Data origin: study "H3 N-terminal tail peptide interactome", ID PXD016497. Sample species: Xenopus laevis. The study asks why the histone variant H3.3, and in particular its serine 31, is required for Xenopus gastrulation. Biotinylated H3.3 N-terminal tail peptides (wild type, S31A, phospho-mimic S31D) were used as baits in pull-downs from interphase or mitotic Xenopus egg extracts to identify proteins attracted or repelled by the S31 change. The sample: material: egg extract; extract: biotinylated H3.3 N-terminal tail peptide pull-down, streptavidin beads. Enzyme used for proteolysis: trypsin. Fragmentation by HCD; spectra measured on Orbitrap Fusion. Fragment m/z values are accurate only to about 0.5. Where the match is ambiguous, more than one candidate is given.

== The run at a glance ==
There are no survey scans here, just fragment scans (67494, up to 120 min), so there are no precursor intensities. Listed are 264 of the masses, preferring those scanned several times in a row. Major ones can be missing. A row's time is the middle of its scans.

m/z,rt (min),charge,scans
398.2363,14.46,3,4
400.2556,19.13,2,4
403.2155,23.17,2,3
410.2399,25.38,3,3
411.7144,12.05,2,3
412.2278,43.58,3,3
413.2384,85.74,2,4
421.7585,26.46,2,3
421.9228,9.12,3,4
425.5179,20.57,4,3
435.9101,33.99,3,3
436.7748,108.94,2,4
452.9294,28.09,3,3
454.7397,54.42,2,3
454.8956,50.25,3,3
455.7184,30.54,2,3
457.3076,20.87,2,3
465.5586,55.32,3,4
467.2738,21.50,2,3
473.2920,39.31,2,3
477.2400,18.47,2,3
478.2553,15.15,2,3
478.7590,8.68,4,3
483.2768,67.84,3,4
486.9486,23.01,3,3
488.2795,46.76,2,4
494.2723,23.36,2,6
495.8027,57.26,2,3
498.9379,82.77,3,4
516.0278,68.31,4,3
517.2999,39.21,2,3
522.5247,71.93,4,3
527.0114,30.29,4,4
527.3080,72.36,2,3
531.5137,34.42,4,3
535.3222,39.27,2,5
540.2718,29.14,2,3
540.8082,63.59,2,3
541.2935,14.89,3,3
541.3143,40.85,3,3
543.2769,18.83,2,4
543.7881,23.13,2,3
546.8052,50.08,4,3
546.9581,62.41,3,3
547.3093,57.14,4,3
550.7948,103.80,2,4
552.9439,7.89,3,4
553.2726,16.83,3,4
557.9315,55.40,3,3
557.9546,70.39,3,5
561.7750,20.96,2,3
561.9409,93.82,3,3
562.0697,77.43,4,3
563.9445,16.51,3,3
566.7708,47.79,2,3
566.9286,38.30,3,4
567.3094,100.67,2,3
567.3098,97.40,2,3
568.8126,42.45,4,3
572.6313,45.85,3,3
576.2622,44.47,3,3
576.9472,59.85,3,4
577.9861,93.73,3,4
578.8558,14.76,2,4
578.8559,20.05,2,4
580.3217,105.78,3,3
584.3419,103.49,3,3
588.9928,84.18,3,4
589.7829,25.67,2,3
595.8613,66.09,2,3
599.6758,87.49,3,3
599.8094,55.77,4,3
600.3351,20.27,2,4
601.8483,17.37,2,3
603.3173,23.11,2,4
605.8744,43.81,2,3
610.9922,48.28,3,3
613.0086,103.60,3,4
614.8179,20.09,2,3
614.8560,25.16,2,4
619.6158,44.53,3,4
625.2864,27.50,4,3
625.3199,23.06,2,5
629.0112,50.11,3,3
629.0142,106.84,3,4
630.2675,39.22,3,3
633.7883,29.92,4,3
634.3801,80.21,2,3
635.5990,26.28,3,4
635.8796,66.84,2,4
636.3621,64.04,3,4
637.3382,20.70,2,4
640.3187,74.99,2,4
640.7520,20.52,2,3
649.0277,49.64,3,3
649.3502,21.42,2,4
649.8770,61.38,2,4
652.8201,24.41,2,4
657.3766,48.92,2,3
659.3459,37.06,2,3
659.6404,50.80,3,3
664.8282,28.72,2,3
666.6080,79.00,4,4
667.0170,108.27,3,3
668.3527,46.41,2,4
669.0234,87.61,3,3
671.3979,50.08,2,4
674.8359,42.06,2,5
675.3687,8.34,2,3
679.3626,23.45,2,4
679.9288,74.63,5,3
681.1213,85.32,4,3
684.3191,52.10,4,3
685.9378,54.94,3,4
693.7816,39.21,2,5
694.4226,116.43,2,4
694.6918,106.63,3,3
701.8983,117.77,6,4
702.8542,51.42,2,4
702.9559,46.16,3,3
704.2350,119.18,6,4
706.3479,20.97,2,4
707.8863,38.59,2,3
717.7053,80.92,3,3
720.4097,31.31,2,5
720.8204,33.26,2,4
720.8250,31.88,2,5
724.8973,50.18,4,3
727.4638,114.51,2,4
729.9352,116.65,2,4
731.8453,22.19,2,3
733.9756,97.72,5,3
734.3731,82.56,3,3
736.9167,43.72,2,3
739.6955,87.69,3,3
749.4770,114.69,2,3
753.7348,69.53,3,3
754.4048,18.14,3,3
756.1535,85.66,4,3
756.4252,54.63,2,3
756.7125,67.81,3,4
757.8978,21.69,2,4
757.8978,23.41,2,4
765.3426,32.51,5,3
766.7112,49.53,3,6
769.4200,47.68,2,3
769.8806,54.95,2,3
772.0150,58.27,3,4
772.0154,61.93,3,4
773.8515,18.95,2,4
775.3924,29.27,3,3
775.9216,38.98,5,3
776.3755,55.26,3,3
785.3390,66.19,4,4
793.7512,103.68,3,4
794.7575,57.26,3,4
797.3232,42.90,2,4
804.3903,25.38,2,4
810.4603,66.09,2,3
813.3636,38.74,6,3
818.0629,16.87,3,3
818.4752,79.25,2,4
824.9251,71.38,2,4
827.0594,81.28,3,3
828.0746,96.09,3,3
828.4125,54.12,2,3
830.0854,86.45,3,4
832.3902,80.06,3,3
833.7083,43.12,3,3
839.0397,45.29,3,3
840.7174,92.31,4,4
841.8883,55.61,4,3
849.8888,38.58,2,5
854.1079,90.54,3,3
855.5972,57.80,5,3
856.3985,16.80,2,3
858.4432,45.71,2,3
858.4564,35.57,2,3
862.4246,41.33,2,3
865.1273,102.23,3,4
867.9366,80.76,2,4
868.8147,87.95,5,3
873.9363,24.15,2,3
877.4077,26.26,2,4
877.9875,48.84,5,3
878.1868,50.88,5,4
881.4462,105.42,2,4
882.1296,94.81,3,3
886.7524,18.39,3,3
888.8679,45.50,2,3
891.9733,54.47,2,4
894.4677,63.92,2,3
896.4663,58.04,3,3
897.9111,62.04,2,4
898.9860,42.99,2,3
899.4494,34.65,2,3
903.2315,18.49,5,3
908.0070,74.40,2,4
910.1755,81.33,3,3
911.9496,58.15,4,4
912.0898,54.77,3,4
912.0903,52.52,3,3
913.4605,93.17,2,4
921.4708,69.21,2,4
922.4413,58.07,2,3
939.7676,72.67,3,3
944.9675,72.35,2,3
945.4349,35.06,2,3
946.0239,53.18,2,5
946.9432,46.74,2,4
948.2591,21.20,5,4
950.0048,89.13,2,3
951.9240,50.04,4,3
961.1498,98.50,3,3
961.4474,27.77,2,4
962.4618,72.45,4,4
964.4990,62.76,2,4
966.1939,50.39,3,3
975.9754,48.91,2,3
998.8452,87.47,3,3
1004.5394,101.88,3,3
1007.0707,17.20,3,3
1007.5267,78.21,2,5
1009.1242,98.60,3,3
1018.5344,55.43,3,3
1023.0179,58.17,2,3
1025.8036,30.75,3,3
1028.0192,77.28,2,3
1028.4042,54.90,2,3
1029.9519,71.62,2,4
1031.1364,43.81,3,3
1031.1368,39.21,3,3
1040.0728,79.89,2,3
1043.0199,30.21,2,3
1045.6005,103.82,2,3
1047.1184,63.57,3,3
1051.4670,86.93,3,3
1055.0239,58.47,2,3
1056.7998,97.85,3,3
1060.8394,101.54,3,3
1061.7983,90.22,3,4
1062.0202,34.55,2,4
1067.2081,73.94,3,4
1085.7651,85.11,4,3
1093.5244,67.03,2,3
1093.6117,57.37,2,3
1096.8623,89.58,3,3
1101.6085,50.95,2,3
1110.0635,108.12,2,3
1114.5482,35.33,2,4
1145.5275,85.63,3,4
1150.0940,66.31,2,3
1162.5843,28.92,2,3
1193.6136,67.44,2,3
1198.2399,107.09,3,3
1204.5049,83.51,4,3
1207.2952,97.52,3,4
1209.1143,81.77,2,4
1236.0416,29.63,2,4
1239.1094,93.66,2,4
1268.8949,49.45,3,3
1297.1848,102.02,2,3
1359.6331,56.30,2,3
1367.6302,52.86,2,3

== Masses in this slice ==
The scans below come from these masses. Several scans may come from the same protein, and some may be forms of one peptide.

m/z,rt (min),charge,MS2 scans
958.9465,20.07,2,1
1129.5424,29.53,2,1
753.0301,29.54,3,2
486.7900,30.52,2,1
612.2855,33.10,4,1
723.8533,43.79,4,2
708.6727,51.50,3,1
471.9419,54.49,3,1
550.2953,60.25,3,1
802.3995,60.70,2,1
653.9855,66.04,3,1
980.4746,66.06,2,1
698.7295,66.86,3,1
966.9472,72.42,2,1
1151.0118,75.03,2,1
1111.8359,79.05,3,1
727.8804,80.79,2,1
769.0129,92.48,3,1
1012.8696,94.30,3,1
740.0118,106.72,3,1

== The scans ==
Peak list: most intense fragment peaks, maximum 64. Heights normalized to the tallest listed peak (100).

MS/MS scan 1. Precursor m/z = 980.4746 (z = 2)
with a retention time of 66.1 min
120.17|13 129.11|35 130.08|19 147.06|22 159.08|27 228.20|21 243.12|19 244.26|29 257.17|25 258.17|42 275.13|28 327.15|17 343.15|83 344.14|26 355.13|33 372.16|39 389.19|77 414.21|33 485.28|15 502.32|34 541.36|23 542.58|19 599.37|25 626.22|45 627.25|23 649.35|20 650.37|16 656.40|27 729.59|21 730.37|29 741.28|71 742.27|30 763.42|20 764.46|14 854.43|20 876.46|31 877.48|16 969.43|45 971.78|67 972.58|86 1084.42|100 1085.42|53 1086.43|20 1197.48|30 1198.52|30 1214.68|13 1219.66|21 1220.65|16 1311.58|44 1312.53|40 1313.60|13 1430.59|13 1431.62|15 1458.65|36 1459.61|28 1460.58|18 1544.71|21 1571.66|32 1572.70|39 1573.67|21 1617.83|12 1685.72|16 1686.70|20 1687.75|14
Proposed peptide: RADAPDDLDDLNFLNQK (confidence 0.99)
Protein: Eukaryotic translation initiation factor 2 subunit 2 (eif2s2.L, Q6Q4H9)
Annotation: 147.06 y1 +K; 275.13 y2 +Q; 389.19 y3 +N; 502.32 y4 +L; 649.35 y5 +F; 763.42 y6 +N; 876.46 y7 +L; 1219.66 y10 +LDD; 1617.83 y14; 228.20 b2 +RA; 343.15 b3 +D; 414.21 b4 +A; 626.22 b6 +PD; 741.28 b7 +D; 854.43 b8 +L; 969.43 b9 +D; 1084.42 b10 +D; 1197.48 b11 +L; 599.37 b11^2; 1311.58 b12 +N; 656.40 b12^2; 1458.65 b13 +F; 1571.66 b14 +L; 1685.72 b15 +N; 257.17 y2-H2O; 372.16 y3-NH3; 1431.62 y12-H2O; 129.11 a1; 1430.59 a13; 485.28 y4-NH3 or b9^2; 971.78 prec-H2O^2; 120.17 imm F; 627.25 b6 isotope; 742.27 b7 isotope; 877.48 y7 isotope; 1085.42 b10 isotope; 1220.65 y10 isotope; 1312.53 b12 isotope; 1459.61 b13 isotope; 1572.70 b14 isotope; 1686.70 b15 isotope

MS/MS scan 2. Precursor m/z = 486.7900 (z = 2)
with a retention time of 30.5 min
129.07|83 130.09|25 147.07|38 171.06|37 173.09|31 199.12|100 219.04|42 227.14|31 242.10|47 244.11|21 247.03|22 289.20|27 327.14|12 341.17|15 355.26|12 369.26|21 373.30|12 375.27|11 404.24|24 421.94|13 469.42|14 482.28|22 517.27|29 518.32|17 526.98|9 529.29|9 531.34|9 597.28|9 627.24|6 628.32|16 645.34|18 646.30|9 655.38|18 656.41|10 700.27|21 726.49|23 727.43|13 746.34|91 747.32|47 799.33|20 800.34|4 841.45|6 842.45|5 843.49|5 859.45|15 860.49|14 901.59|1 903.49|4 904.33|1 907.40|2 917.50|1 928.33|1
Proposed peptide: LLTQLDAAK (confidence 0.99)
Protein: Dynactin subunit 2-A (dctn2-a, Q66J30) (or a close relative)
Annotation: 147.07 y1 +K; 289.20 y3 +AA; 404.24 y4 +D; 517.27 y5 +L; 645.34 y6 +Q; 746.34 y7 +T; 859.45 y8 +L; 227.14 b2 +LL; 129.07 y1-H2O; 627.24 y6-H2O; 628.32 y6-NH3; 841.45 y8-H2O; 199.12 a2; 646.30 y6 isotope; 747.32 y7 isotope

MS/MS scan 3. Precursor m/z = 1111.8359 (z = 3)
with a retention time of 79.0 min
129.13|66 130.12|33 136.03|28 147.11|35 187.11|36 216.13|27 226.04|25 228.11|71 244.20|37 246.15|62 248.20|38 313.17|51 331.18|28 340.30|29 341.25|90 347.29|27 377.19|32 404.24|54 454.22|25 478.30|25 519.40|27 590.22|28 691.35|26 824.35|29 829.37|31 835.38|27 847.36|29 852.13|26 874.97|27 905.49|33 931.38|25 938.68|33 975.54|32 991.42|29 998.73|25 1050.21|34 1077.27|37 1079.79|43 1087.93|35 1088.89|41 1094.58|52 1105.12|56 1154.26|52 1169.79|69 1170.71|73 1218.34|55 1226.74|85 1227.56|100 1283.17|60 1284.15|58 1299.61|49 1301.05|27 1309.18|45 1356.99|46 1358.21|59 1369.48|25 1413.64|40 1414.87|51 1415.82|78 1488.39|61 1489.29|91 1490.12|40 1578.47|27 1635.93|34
Proposed peptide: SGTIFDNFLMTNDEKHAEEYGNETWGVTK (confidence 0.99)
Protein: Calreticulin (calr.S, Q7ZXY3)
Annotation: 147.11 y1 +K; 248.20 y2 +T; 347.29 y3 +V; 404.24 y4 +G; 590.22 y5 +W; 691.35 y6 +T; 991.42 y9 +GNE; 1154.26 y10 +Y; 874.97 y15^2; 1169.79 y20^2; 1226.74 y21^2 +L; 1356.99 y23^2 +NF; 1414.87 y24^2 +D; 1488.39 y25^2 +F; 246.15 b3 +SGT; 1227.56 b11; 129.13 y1-H2O; 228.11 b3-H2O; 331.18 a4; 478.30 a5; 136.03 imm Y

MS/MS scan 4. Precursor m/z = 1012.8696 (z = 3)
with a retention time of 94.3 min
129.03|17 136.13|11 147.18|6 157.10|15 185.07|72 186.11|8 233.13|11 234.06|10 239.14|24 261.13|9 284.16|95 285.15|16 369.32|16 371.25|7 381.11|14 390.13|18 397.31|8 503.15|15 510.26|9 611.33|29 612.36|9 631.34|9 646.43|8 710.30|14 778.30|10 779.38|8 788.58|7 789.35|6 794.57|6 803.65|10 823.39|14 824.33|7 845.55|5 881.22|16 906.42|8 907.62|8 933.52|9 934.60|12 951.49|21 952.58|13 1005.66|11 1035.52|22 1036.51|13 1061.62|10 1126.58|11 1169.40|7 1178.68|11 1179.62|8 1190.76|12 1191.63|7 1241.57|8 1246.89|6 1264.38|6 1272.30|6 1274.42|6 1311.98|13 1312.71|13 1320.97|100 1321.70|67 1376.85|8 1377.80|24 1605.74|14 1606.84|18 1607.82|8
Proposed peptide: LAVLPYELQFKEPNSENIQLVTEFSK (confidence 0.99)
Protein: RNA-binding protein NOB1 (nob1.S, Q6VEU0)
Annotation: 147.18 y1 +K; 234.06 y2 +S; 381.11 y3 +F; 510.26 y4 +E; 611.33 y5 +T; 710.30 y6 +V; 823.39 y7 +L; 951.49 y8 +Q; 1178.68 y10 +NI; 1605.74 y14; 803.65 y14^2; 1005.66 y17^2 +FKE; 1126.58 y19^2 +LQ; 1190.76 y20^2 +E; 1272.30 y21^2 +Y; 1320.97 y22^2 +P; 185.07 b2 +LA; 284.16 b3 +V; 397.31 b4 +L; 1264.38 b22^2; 129.03 y1-H2O; 933.52 y8-H2O; 157.10 a2; 136.13 imm Y; 612.36 y5 isotope; 824.33 y7 isotope; 952.58 y8 isotope; 1179.62 y10 isotope

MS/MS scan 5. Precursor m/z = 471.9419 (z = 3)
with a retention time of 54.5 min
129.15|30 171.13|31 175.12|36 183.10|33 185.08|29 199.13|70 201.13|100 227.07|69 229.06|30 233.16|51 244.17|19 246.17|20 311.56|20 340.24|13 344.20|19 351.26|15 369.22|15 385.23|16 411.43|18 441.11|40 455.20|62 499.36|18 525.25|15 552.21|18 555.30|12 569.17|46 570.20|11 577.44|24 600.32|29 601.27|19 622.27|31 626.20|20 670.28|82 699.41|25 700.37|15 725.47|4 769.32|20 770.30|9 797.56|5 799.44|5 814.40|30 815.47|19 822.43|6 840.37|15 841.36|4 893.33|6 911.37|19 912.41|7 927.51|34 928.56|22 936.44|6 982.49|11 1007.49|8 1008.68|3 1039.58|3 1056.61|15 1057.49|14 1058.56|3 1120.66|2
Proposed peptide: IFPELDVTVRPK (confidence 0.99)
Protein: Ribonuclease (XELAEV_18019079mg, A0A974DEY3)
Annotation: 244.17 y2 +PK; 499.36 y4 +VR; 699.41 y6 +VT; 927.51 y8 +LD; 1056.61 y9 +E; 577.44 y10^2 +P; 385.23 y10^3; 129.15 y1-H2O; 227.07 y2-NH3; 1039.58 y9-NH3; 340.24 b3-H2O; 233.16 a2; 600.32 y5 or b5; 814.40 y7 or b7; 928.56 y8 isotope

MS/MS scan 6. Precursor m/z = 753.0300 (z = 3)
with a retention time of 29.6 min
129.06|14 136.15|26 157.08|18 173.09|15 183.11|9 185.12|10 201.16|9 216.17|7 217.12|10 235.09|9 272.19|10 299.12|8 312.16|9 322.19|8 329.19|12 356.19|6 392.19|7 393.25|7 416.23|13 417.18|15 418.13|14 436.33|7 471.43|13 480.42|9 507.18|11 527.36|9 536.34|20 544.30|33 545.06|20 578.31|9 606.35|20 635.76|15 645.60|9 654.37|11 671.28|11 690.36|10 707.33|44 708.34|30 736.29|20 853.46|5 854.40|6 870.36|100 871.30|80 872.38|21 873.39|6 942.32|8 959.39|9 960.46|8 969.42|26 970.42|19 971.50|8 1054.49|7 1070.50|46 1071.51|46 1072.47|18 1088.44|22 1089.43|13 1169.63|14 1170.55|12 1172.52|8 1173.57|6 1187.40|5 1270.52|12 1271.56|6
Proposed peptide: ALNKEDSNSEVTVYYQSGPR (confidence 0.99)
Protein: Nardilysin (nrdc.S, A0A1L8GFX3)
Annotation: 272.19 y2 +PR; 329.19 y3 +G; 416.23 y4 +S; 544.30 y5 +Q; 707.33 y6 +Y; 870.36 y7 +Y; 969.42 y8 +V; 1070.50 y9 +T; 1169.63 y10 +V; 185.12 b2 +AL; 299.12 b3 +N; 671.28 b6 +KED; 959.39 b9 +SNS; 480.42 b9^2; 1088.44 b10 +E; 1187.40 b11 +V; 312.16 y3-NH3; 690.36 y6-NH3; 853.46 y7-NH3; 854.40 b8-H2O; 942.32 b9-NH3; 1270.52 b12-H2O; 635.76 b12-H2O^2; 157.08 a2 or y1-H2O; 136.15 imm Y; 970.42 y8 isotope; 1089.43 b10 isotope; 1170.55 y10 isotope

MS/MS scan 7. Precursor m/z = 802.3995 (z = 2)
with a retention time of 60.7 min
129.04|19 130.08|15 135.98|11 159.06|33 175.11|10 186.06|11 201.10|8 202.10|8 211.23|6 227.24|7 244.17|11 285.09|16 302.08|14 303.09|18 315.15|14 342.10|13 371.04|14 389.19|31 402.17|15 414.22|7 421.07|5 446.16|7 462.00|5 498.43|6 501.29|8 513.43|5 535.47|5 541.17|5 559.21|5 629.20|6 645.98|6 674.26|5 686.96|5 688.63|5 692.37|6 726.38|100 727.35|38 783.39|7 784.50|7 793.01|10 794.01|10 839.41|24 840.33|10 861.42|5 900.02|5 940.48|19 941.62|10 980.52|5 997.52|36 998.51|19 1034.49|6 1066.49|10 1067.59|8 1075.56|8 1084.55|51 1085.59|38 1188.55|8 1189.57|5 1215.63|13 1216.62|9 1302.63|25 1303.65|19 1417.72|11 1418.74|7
Proposed peptide: WDSMSGTLPQVVQR (confidence 0.99)
Protein: Dynactin subunit 2-A (dctn2-a, Q66J30)
Annotation: 175.11 y1 +R; 303.09 y2 +Q; 402.17 y3 +V; 501.29 y4 +V; 629.20 y5 +Q; 726.38 y6 +P; 839.41 y7 +L; 940.48 y8 +T; 997.52 y9 +G; 1084.55 y10 +S; 1215.63 y11 +M; 1302.63 y12 +S; 1417.72 y13 +D; 302.08 b2 +WD; 389.19 b3 +S; 285.09 y2-H2O; 980.52 y9-NH3; 1066.49 y10-H2O; 371.04 b3-H2O; 727.35 y6 isotope; 840.33 y7 isotope; 941.62 y8 isotope; 998.51 y9 isotope; 1067.59 y10-H2O isotope; 1085.59 y10 isotope; 1216.62 y11 isotope; 1303.65 y12 isotope; 1418.74 y13 isotope

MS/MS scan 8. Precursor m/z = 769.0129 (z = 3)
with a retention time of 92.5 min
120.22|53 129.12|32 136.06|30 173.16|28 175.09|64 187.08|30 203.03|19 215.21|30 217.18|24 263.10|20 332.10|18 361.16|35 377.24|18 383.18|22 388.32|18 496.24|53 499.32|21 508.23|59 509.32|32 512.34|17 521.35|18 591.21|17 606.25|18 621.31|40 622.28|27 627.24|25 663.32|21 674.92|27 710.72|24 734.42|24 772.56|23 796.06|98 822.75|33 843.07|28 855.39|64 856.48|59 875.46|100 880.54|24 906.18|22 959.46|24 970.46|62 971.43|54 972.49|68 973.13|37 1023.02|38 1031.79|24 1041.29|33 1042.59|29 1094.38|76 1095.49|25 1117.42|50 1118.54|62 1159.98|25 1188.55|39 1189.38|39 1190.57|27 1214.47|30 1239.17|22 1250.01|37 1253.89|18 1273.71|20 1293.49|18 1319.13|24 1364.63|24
Proposed peptide: SASHLMSEDTEFDSFLFWR (confidence 0.99)
Protein: RNA-binding protein NOB1 (nob1.S, Q6VEU0)
Annotation: 175.09 y1 +R; 361.16 y2 +W; 508.23 y3 +F; 621.31 y4 +L; 855.39 y6 +SF; 970.46 y7 +D; 1117.42 y8 +F; 383.18 b4; 496.24 b5 +L; 627.24 b6 +M; 1188.55 b11; 843.07 b15^2; 973.13 b17^2 +LF; 521.35 b10-H2O^2; 120.22 imm F

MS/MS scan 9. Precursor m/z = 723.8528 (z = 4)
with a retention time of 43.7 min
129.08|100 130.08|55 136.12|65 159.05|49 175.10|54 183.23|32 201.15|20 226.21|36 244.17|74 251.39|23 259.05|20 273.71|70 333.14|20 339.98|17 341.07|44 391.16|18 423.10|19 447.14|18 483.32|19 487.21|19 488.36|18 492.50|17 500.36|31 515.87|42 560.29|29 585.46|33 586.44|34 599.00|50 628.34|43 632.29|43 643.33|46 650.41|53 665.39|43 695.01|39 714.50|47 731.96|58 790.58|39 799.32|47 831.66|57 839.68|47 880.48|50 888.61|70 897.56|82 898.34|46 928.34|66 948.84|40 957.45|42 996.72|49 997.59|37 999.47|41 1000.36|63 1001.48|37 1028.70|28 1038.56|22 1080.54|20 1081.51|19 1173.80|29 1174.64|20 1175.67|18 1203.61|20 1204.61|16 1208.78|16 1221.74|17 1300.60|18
Proposed peptide: DAVEREVEAVDSEYQIGRPSDTNRR as its M+1 isotope (confidence 0.99)
Protein: Nardilysin (nrdc.S, A0A1L8GFX3)
Annotation: 175.10 y1 +R; 273.71 y4^2 +TNR; 423.10 y7^2 +PSD; 586.44 y10^2 +IGR; 731.96 y12^2 +YQ; 839.68 y14^2 +SE; 560.29 y14^3; 897.56 y15^2 +D; 799.32 b7; 928.34 b8 +E; 999.47 b9 +A; 500.36 b9^2; 1300.60 b12 +VDS; 1173.80 b21^2; 1080.54 b10-H2O; 159.05 a2; 650.41 y11^2 or b12^2; 136.12 imm Y

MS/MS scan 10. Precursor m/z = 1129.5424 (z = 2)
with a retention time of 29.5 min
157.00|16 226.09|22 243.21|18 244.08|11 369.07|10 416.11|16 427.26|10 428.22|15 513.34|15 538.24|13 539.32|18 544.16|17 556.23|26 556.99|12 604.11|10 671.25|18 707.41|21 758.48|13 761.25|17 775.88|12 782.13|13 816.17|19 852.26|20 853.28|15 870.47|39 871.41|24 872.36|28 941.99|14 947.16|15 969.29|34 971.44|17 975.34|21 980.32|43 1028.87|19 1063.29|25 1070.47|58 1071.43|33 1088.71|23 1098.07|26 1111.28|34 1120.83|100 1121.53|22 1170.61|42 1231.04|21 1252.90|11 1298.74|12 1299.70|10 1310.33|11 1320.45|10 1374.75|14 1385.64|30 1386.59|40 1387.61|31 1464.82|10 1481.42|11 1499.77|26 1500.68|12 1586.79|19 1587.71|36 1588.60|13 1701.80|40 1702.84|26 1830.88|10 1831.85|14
Proposed peptide: ALNKEDSNSEVTVYYQSGPR as its M+1 isotope (confidence 0.99)
Protein: Nardilysin (nrdc.S, A0A1L8GFX3)
Annotation: 416.11 y4; 544.16 y5 +Q; 707.41 y6 +Y; 870.47 y7 +Y; 969.29 y8 +V; 1070.47 y9 +T; 1298.74 y11 +EV; 1385.64 y12 +S; 1499.77 y13 +N; 1586.79 y14 +S; 1701.80 y15 +D; 1830.88 y16 +E; 980.32 y17^2 +K; 427.26 b4; 556.23 b5 +E; 671.25 b6 +D; 758.48 b7 +S; 872.36 b8 +N; 775.88 b14^2; 538.24 b5-H2O; 539.32 b5-NH3; 157.00 a2 or y1-H2O; 1120.83 prec-NH3^2; 871.41 y7 isotope; 1071.43 y9 isotope; 1299.70 y11 isotope; 1500.68 y13 isotope; 1702.84 y15 isotope

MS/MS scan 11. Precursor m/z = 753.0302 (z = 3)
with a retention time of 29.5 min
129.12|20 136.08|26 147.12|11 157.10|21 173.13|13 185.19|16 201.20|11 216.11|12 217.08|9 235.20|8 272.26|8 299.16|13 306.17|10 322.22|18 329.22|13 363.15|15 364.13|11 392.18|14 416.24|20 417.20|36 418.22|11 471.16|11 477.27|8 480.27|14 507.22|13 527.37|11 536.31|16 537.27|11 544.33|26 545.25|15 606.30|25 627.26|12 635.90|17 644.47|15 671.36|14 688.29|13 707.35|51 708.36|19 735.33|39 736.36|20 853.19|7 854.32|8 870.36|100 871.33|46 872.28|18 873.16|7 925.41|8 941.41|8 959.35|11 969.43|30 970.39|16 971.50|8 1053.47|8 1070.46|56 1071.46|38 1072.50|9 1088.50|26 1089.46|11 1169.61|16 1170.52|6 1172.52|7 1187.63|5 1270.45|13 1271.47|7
The same precursor as scan 6 and at about the same time. The peaks in common include that scan's y3, y4, y5, y6, y7, y8, y9 and y10.
Proposed peptide: ALNKEDSNSEVTVYYQSGPR (confidence 0.99)
Protein: Nardilysin (nrdc.S, A0A1L8GFX3)
Annotation: 272.26 y2 +PR; 329.22 y3 +G; 416.24 y4 +S; 544.33 y5 +Q; 707.35 y6 +Y; 870.36 y7 +Y; 969.43 y8 +V; 1070.46 y9 +T; 1169.61 y10 +V; 185.19 b2 +AL; 299.16 b3 +N; 671.36 b6 +KED; 959.35 b9 +SNS; 480.27 b9^2; 1088.50 b10 +E; 1187.63 b11 +V; 1053.47 y9-NH3; 854.32 b8-H2O; 941.41 b9-H2O; 635.90 b12-H2O^2; 157.10 a2 or y1-H2O; 136.08 imm Y; 708.36 y6 isotope; 871.33 y7 isotope; 970.39 y8 isotope; 1071.46 y9 isotope; 1089.46 b10 isotope

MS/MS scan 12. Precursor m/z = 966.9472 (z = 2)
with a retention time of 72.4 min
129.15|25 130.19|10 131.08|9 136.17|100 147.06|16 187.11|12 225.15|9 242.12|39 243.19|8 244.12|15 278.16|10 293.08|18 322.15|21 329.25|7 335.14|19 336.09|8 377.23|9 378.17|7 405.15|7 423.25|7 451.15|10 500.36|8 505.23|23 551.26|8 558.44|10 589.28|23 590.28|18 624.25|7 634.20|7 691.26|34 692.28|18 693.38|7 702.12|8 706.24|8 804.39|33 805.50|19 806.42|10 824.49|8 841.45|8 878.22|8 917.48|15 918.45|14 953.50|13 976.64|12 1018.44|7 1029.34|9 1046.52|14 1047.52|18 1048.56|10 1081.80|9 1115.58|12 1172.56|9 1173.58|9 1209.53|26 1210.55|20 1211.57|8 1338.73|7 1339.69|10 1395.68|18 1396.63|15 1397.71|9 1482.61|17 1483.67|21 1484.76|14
Proposed peptide: TGYESGEYEILGEGIGMK (confidence 0.99)
Protein: Dynactin subunit 2-A (dctn2-a, Q66J30)
Annotation: 147.06 y1 +K; 278.16 y2 +M; 335.14 y3 +G; 505.23 y5 +GI; 634.20 y6 +E; 691.26 y7 +G; 804.39 y8 +L; 917.48 y9 +I; 1046.52 y10 +E; 1209.53 y11 +Y; 1338.73 y12 +E; 1395.68 y13 +G; 1482.61 y14 +S; 322.15 b3 +TGY; 451.15 b4 +E; 129.15 y1-H2O; 706.24 b7-H2O; 423.25 a4; 136.17 imm Y; 692.28 y7 isotope; 805.50 y8 isotope; 1210.55 y11 isotope; 1396.63 y13 isotope

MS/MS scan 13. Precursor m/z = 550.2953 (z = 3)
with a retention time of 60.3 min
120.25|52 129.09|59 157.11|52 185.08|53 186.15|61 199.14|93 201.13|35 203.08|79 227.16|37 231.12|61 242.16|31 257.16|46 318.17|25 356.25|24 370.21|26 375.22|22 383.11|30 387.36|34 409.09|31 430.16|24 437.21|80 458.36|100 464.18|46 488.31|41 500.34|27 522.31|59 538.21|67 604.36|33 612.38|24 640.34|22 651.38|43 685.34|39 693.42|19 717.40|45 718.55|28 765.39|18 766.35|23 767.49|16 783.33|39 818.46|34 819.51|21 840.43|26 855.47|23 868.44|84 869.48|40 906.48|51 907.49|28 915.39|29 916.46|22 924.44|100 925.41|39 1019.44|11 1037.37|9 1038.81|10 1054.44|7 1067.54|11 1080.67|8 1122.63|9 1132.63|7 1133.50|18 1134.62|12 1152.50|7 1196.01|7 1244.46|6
Proposed peptide: NAALQNIGTDIYTVR (confidence 0.99)
Protein: RNA-binding protein NOB1 (nob1.S, Q6VEU0)
Annotation: 375.22 y3 +TVR; 538.21 y4 +Y; 651.38 y5 +I; 766.35 y6 +D; 924.44 y8 +GT; 640.34 y11^2 +QNI; 186.15 b2 +NA; 257.16 b3 +A; 370.21 b4 +L; 612.38 b6 +QN; 157.11 y1-H2O; 765.39 b8-NH3; 855.47 a9; 925.41 y8 isotope

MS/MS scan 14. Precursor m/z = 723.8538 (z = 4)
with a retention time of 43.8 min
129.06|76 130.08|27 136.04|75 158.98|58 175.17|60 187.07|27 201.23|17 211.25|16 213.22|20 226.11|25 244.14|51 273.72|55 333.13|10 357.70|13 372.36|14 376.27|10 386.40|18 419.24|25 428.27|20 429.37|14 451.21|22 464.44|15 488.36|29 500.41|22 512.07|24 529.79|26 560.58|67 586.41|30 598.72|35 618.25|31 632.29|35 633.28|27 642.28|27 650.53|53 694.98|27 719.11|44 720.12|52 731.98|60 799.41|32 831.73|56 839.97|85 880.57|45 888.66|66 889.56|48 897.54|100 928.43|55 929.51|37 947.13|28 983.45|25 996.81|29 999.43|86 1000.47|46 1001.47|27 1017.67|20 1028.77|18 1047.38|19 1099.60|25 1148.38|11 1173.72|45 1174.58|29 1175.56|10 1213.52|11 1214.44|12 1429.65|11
Proposed peptide: DAVEREVEAVDSEYQIGRPSDTNRR as its M+1 isotope (confidence 0.99)
Protein: Nardilysin (nrdc.S, A0A1L8GFX3)
Annotation: 175.17 y1 +R; 273.72 y4^2 +TNR; 529.79 y9^2; 586.41 y10^2 +I; 731.98 y12^2 +YQ; 488.36 y12^3; 839.97 y14^2 +SE; 560.58 y14^3; 897.54 y15^2 +D; 598.72 y15^3; 947.13 y16^2 +V; 1047.38 y18^2 +EA; 187.07 b2 +DA; 799.41 b7; 928.43 b8 +E; 999.43 b9 +A; 500.41 b9^2; 1213.52 b11 +VD; 1429.65 b13 +SE; 1173.72 b21^2; 428.27 y3-NH3; 983.45 y8-H2O; 158.98 a2; 642.28 b12-NH3^2 or b12-H2O^2; 650.53 y11^2 or b12^2; 719.11 prec-H2O^4; 136.04 imm Y; 929.51 b8 isotope; 1000.47 b9 isotope

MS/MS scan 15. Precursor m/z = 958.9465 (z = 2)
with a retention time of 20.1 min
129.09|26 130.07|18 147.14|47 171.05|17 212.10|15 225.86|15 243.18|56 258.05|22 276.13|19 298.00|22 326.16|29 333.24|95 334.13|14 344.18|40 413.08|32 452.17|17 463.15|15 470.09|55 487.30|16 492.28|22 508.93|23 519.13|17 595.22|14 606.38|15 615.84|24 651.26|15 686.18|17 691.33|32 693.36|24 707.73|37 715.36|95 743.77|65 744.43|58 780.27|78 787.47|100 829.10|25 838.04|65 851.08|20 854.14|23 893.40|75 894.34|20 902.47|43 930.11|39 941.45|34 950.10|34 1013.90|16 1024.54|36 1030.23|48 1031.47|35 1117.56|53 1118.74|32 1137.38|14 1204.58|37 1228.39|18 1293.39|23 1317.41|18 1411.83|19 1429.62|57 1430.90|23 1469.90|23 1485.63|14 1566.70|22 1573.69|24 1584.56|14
Proposed peptide: [+42.0106]-AETSGPQSSHISSSSVGEK (confidence 0.99)
Protein: Reticulon-3-A (rtn3-a, Q5J6M8)
Annotation: 147.14 y1 +K; 276.13 y2 +E; 333.24 y3 +G; 519.13 y5 +SV; 606.38 y6 +S; 693.36 y7 +S; 780.27 y8 +S; 893.40 y9 +I; 1030.23 y10 +H; 1117.56 y11 +S; 1204.58 y12 +S; 1429.62 y14 +PQ; 715.36 y14^2; 1573.69 y16 +SG; 787.47 y16^2; 838.04 y17^2 +T; 902.47 y18^2 +E; 243.18 b2 +[+42.0106]-AE; 344.18 b3 +T; 1024.54 b10; 1137.38 b11 +I; 1485.63 b15; 1584.56 b16 +V; 129.09 y1-H2O; 258.05 y2-H2O; 829.10 y17-H2O^2; 326.16 b3-H2O; 413.08 b4-H2O; 470.09 b5-H2O; 1566.70 b16-H2O; 743.77 y15^2 or b15^2; 950.10 prec-H2O^2; 894.34 y9 isotope; 1118.74 y11 isotope

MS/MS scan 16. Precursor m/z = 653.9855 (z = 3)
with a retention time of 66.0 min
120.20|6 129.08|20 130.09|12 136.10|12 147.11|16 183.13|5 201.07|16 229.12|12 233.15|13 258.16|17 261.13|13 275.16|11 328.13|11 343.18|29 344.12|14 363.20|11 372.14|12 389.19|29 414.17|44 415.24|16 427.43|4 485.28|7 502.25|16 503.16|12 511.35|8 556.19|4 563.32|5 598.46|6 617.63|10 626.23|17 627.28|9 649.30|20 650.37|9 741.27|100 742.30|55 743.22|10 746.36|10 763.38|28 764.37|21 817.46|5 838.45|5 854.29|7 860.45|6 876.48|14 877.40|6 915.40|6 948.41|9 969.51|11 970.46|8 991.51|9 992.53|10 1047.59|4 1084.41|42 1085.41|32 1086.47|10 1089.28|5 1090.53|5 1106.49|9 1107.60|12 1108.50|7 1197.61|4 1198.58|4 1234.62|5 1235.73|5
The same neutral mass as scan 1, in a different charge state and at about the same time. Recurring here: scan 1's b11, y1, y2, y3, y4, y5, y6 and y7.
Proposed peptide: RADAPDDLDDLNFLNQK (confidence 0.99)
Protein: Eukaryotic translation initiation factor 2 subunit 2 (eif2s2.L, Q6Q4H9)
Annotation: 147.11 y1 +K; 275.16 y2 +Q; 389.19 y3 +N; 502.25 y4 +L; 649.30 y5 +F; 763.38 y6 +N; 876.48 y7 +L; 991.51 y8 +D; 1106.49 y9 +D; 343.18 b3 +RAD; 414.17 b4 +A; 511.35 b5 +P; 626.23 b6 +D; 741.27 b7 +D; 854.29 b8 +L; 969.51 b9 +D; 1084.41 b10 +D; 1197.61 b11 +L; 258.16 y2-NH3; 372.14 y3-NH3; 746.36 y6-NH3; 129.08 a1 or y1-H2O; 120.20 imm F; 415.24 b4 isotope; 627.28 b6 isotope; 650.37 y5 isotope; 742.30 b7 isotope; 877.40 y7 isotope; 970.46 b9 isotope; 1085.41 b10 isotope; 1198.58 b11 isotope

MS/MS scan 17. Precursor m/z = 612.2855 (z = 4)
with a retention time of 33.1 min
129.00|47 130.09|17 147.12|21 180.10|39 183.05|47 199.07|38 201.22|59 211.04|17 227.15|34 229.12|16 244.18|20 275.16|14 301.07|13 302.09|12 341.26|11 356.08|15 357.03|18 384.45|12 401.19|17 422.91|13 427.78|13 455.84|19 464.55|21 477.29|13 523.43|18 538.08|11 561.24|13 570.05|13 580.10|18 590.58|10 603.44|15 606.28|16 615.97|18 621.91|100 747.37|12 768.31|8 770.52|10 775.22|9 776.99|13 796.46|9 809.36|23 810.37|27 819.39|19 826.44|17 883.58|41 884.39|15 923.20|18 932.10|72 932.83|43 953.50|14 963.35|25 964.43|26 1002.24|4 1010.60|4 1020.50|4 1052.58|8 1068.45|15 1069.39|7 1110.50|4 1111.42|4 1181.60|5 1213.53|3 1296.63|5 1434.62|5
Proposed peptide: EVEPEPPEDKDLDADDETFKK (confidence 0.99)
Protein: Eukaryotic translation initiation factor 2 subunit 2 (eif2s2.L, Q6Q4H9)
Annotation: 147.12 y1 +K; 275.16 y2 +K; 523.43 y4 +TF; 384.45 y6^2 +DE; 953.50 y8 +AD; 477.29 y8^2; 1068.45 y9 +D; 1181.60 y10 +L; 1296.63 y11 +D; 770.52 y13^2 +DK; 883.58 y15^2 +PE; 932.10 y16^2 +P; 621.91 y16^3; 229.12 b2 +EV; 747.37 b13^2; 129.00 y1-H2O; 211.04 b2-H2O; 201.22 a2; 1069.39 y9 isotope

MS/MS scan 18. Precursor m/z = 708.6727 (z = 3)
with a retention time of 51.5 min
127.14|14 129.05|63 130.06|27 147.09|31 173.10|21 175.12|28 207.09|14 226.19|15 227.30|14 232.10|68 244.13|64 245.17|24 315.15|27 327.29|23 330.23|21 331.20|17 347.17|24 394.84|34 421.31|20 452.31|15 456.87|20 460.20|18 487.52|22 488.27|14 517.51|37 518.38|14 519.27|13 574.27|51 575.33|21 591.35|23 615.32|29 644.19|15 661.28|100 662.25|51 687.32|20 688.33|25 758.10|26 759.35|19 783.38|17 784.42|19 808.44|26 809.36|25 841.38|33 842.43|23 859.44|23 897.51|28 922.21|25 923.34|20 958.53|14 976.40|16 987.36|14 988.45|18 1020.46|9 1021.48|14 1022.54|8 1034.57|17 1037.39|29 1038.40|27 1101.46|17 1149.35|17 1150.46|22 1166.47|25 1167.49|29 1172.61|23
Proposed peptide: AMKENLATVEDNFSNIDGR (confidence 0.99)
Protein: Dynactin subunit 2-A (dctn2-a, Q66J30)
Annotation: 175.12 y1 +R; 232.10 y2 +G; 347.17 y3 +D; 661.28 y6 +SNI; 808.44 y7 +F; 1037.39 y9 +DN; 1166.47 y10 +E; 897.51 y16^2; 687.32 b6; 859.44 b8 +AT; 958.53 b9 +V; 841.38 b8-H2O; 460.20 y4 or b4; 574.27 y5 or b5; 662.25 y6 isotope; 842.43 b8-H2O isotope

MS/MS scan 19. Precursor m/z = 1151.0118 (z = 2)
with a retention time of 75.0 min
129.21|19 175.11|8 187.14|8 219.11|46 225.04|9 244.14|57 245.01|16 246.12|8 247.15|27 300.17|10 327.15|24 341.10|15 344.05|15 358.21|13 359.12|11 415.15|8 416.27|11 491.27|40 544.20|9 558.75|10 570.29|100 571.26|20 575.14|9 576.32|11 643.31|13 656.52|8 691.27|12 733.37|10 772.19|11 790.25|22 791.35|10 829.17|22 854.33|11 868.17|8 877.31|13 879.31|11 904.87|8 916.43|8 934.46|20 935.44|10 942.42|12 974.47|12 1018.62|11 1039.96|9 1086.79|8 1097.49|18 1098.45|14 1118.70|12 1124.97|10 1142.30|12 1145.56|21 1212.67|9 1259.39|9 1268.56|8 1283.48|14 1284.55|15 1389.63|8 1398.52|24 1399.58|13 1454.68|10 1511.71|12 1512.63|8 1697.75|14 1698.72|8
Proposed peptide: FVEDLGELDADYGSGYPNDPK (confidence 0.99)
Protein: Ribonuclease (XELAEV_18019079mg, A0A974DEY3)
Annotation: 244.14 y2 +PK; 570.29 y5 +PND; 733.37 y6 +Y; 877.31 y8 +SG; 934.46 y9 +G; 1097.49 y10 +Y; 1283.48 y12 +AD; 1398.52 y13 +D; 1697.75 y16 +GEL; 247.15 b2 +FV; 491.27 b4 +ED; 341.10 y3-H2O; 916.43 y9-H2O; 358.21 b3-H2O; 643.31 b6-H2O; 219.11 a2; 576.32 a5; 790.25 b7 or y7; 1511.71 y14 or b14; 1142.30 prec-H2O^2; 571.26 y5 isotope; 935.44 y9 isotope; 1098.45 y10 isotope; 1399.58 y13 isotope; 1698.72 y16 isotope

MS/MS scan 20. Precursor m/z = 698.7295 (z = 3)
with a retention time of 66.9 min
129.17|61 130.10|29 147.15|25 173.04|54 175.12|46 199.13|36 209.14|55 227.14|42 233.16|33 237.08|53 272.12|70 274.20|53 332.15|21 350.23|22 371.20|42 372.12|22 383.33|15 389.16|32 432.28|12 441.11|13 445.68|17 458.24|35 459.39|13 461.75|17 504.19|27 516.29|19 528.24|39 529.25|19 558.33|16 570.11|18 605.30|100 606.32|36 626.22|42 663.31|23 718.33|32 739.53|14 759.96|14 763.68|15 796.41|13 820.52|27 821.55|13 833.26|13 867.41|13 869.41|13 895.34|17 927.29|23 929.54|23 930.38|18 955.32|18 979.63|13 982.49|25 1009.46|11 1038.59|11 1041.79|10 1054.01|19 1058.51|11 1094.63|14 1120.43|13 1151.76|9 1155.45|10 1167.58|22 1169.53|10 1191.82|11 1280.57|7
Proposed peptide: HVLVMSFIGKDQLPAPTLK (confidence 0.70); or HVLVMSFIGKDQIPAPTLK (confidence 0.25)
Protein: Serine/threonine-protein kinase RIO3 (riok3.L, Q6DCR3)
Annotation (top candidate): 147.15 y1 +K; 458.24 y4 +PTL; 626.22 y6 +PA; 739.53 y7 +L; 982.49 y9 +DQ; 371.20 y10^3 +K; 1167.58 y11 +G; 1280.57 y12 +I; 929.54 y17^2; 237.08 b2 +HV; 350.23 b3 +L; 927.29 b8; 129.17 y1-H2O; 332.15 b3-H2O; 796.41 b7-H2O; 1094.63 b10-H2O; 605.30 b11-H2O^2; 209.14 a2; 867.41 y8 or b16^2; 459.39 y4 isotope

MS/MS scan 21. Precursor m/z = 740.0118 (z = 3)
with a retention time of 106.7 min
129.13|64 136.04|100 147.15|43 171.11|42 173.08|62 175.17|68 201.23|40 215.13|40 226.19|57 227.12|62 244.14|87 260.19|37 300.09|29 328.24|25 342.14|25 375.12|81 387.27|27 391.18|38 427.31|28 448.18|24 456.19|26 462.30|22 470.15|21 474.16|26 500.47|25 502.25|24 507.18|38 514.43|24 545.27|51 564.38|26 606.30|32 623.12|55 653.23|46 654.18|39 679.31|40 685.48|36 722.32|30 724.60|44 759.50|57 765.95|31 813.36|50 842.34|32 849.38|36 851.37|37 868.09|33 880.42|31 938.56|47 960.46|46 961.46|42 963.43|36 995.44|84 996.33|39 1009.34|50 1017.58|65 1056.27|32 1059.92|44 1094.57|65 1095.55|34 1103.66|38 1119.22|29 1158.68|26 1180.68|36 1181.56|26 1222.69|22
Proposed peptide: MENFTPEFQVGDGIFMDLK (confidence 0.99)
Protein: Serine/threonine-protein kinase RIO3 (riok3.L, Q6DCR3)
Annotation: 147.15 y1 +K; 260.19 y2 +L; 653.23 y5 +FMD; 938.56 y8 +DGI; 470.15 y8^2; 995.44 y9 +G; 1094.57 y10 +V; 1222.69 y11 +Q; 685.48 y12^2 +F; 623.12 b5; 129.13 y1-H2O; 375.12 y3 or b3; 849.38 b7 or y15^2; 1095.55 y10 isotope

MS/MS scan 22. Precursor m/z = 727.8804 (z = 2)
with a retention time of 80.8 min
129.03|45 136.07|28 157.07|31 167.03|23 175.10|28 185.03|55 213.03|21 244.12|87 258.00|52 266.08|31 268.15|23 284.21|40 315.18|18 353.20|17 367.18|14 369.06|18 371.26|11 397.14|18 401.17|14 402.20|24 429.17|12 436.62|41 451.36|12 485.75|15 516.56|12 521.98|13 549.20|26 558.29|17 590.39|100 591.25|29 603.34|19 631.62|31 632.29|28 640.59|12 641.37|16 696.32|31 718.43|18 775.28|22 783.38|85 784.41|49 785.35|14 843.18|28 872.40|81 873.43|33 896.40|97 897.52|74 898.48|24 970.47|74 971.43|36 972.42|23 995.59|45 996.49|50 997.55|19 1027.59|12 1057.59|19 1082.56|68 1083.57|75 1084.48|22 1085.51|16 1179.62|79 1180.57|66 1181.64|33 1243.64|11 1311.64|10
Proposed peptide: SSTPSVLSFFSAPK (confidence 0.99)
Protein: Ribonuclease (XELAEV_18019079mg, A0A974DEY3)
Annotation: 244.12 y2 +PK; 315.18 y3 +A; 402.20 y4 +S; 549.20 y5 +F; 696.32 y6 +F; 783.38 y7 +S; 896.40 y8 +L; 995.59 y9 +V; 1082.56 y10 +S; 1179.62 y11 +P; 590.39 y11^2; 175.10 b2 +SS; 129.03 y1-H2O; 157.07 b2-H2O; 258.00 b3-H2O; 784.41 y7 isotope; 1180.57 y11 isotope

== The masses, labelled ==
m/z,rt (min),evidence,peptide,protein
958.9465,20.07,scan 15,[+42.0106]-AETSGPQSSHISSSSVGEK,rtn3-a
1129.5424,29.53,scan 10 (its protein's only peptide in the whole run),ALNKEDSNSEVTVYYQSGPR as its M+1 isotope,nrdc.S (rests on one peptide)
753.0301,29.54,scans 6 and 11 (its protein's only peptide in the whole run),ALNKEDSNSEVTVYYQSGPR,nrdc.S (rests on one peptide)
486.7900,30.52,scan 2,LLTQLDAAK,dctn2-a (or a close relative)
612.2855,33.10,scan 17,EVEPEPPEDKDLDADDETFKK,eif2s2.L
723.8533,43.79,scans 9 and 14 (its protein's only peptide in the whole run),DAVEREVEAVDSEYQIGRPSDTNRR as its M+1 isotope,nrdc.S (rests on one peptide)
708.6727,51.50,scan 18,AMKENLATVEDNFSNIDGR,dctn2-a
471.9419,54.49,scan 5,IFPELDVTVRPK,Ribonuclease (A0A974DEY3)
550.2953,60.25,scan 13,NAALQNIGTDIYTVR,nob1.S
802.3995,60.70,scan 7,WDSMSGTLPQVVQR,dctn2-a
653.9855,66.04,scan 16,RADAPDDLDDLNFLNQK,eif2s2.L
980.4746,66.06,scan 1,RADAPDDLDDLNFLNQK,eif2s2.L
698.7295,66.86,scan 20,HVLVMSFIGKDQLPAPTLK (I or L uncertain),riok3.L
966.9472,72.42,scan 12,TGYESGEYEILGEGIGMK,dctn2-a
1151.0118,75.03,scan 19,FVEDLGELDADYGSGYPNDPK,Ribonuclease (A0A974DEY3)
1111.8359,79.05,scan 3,SGTIFDNFLMTNDEKHAEEYGNETWGVTK,calr.S
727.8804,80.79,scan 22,SSTPSVLSFFSAPK,Ribonuclease (A0A974DEY3)
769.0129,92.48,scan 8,SASHLMSEDTEFDSFLFWR,nob1.S
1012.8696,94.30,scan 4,LAVLPYELQFKEPNSENIQLVTEFSK,nob1.S
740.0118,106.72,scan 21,MENFTPEFQVGDGIFMDLK,riok3.L

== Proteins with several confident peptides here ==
- Scans 1, 16 and 17: 2 peptides of Eukaryotic translation initiation factor 2 subunit 2 (eif2s2.L, Q6Q4H9). These scans cover residues 44-81 of its 335 residues.
- Scans 2, 7, 12 and 18: 4 peptides of Dynactin subunit 2-A (dctn2-a, Q66J30). These scans cover residues 79-96, 177-185, 321-334 and 379-397 of its 403 residues. 1 of the peptides could also come from a close relative.
- Scans 4, 8 and 13: 3 peptides of RNA-binding protein NOB1 (nob1.S, Q6VEU0). These scans cover residues 26-40, 55-80 and 161-179 of its 442 residues.
- Scans 5, 19 and 22: 3 peptides of Ribonuclease (XELAEV_18019079mg, A0A974DEY3). These scans cover residues 133-144, 172-192 and 243-256 of its 278 residues.
- Scans 6, 9, 10, 11 and 14: 2 peptides of Nardilysin (nrdc.S, A0A1L8GFX3). These scans cover residues 215-239 and 823-842 of its 1062 residues.
- Scans 20 and 21: 2 peptides of Serine/threonine-protein kinase RIO3 (riok3.L, Q6DCR3). These scans cover residues 173-191 and 344-362 of its 508 residues.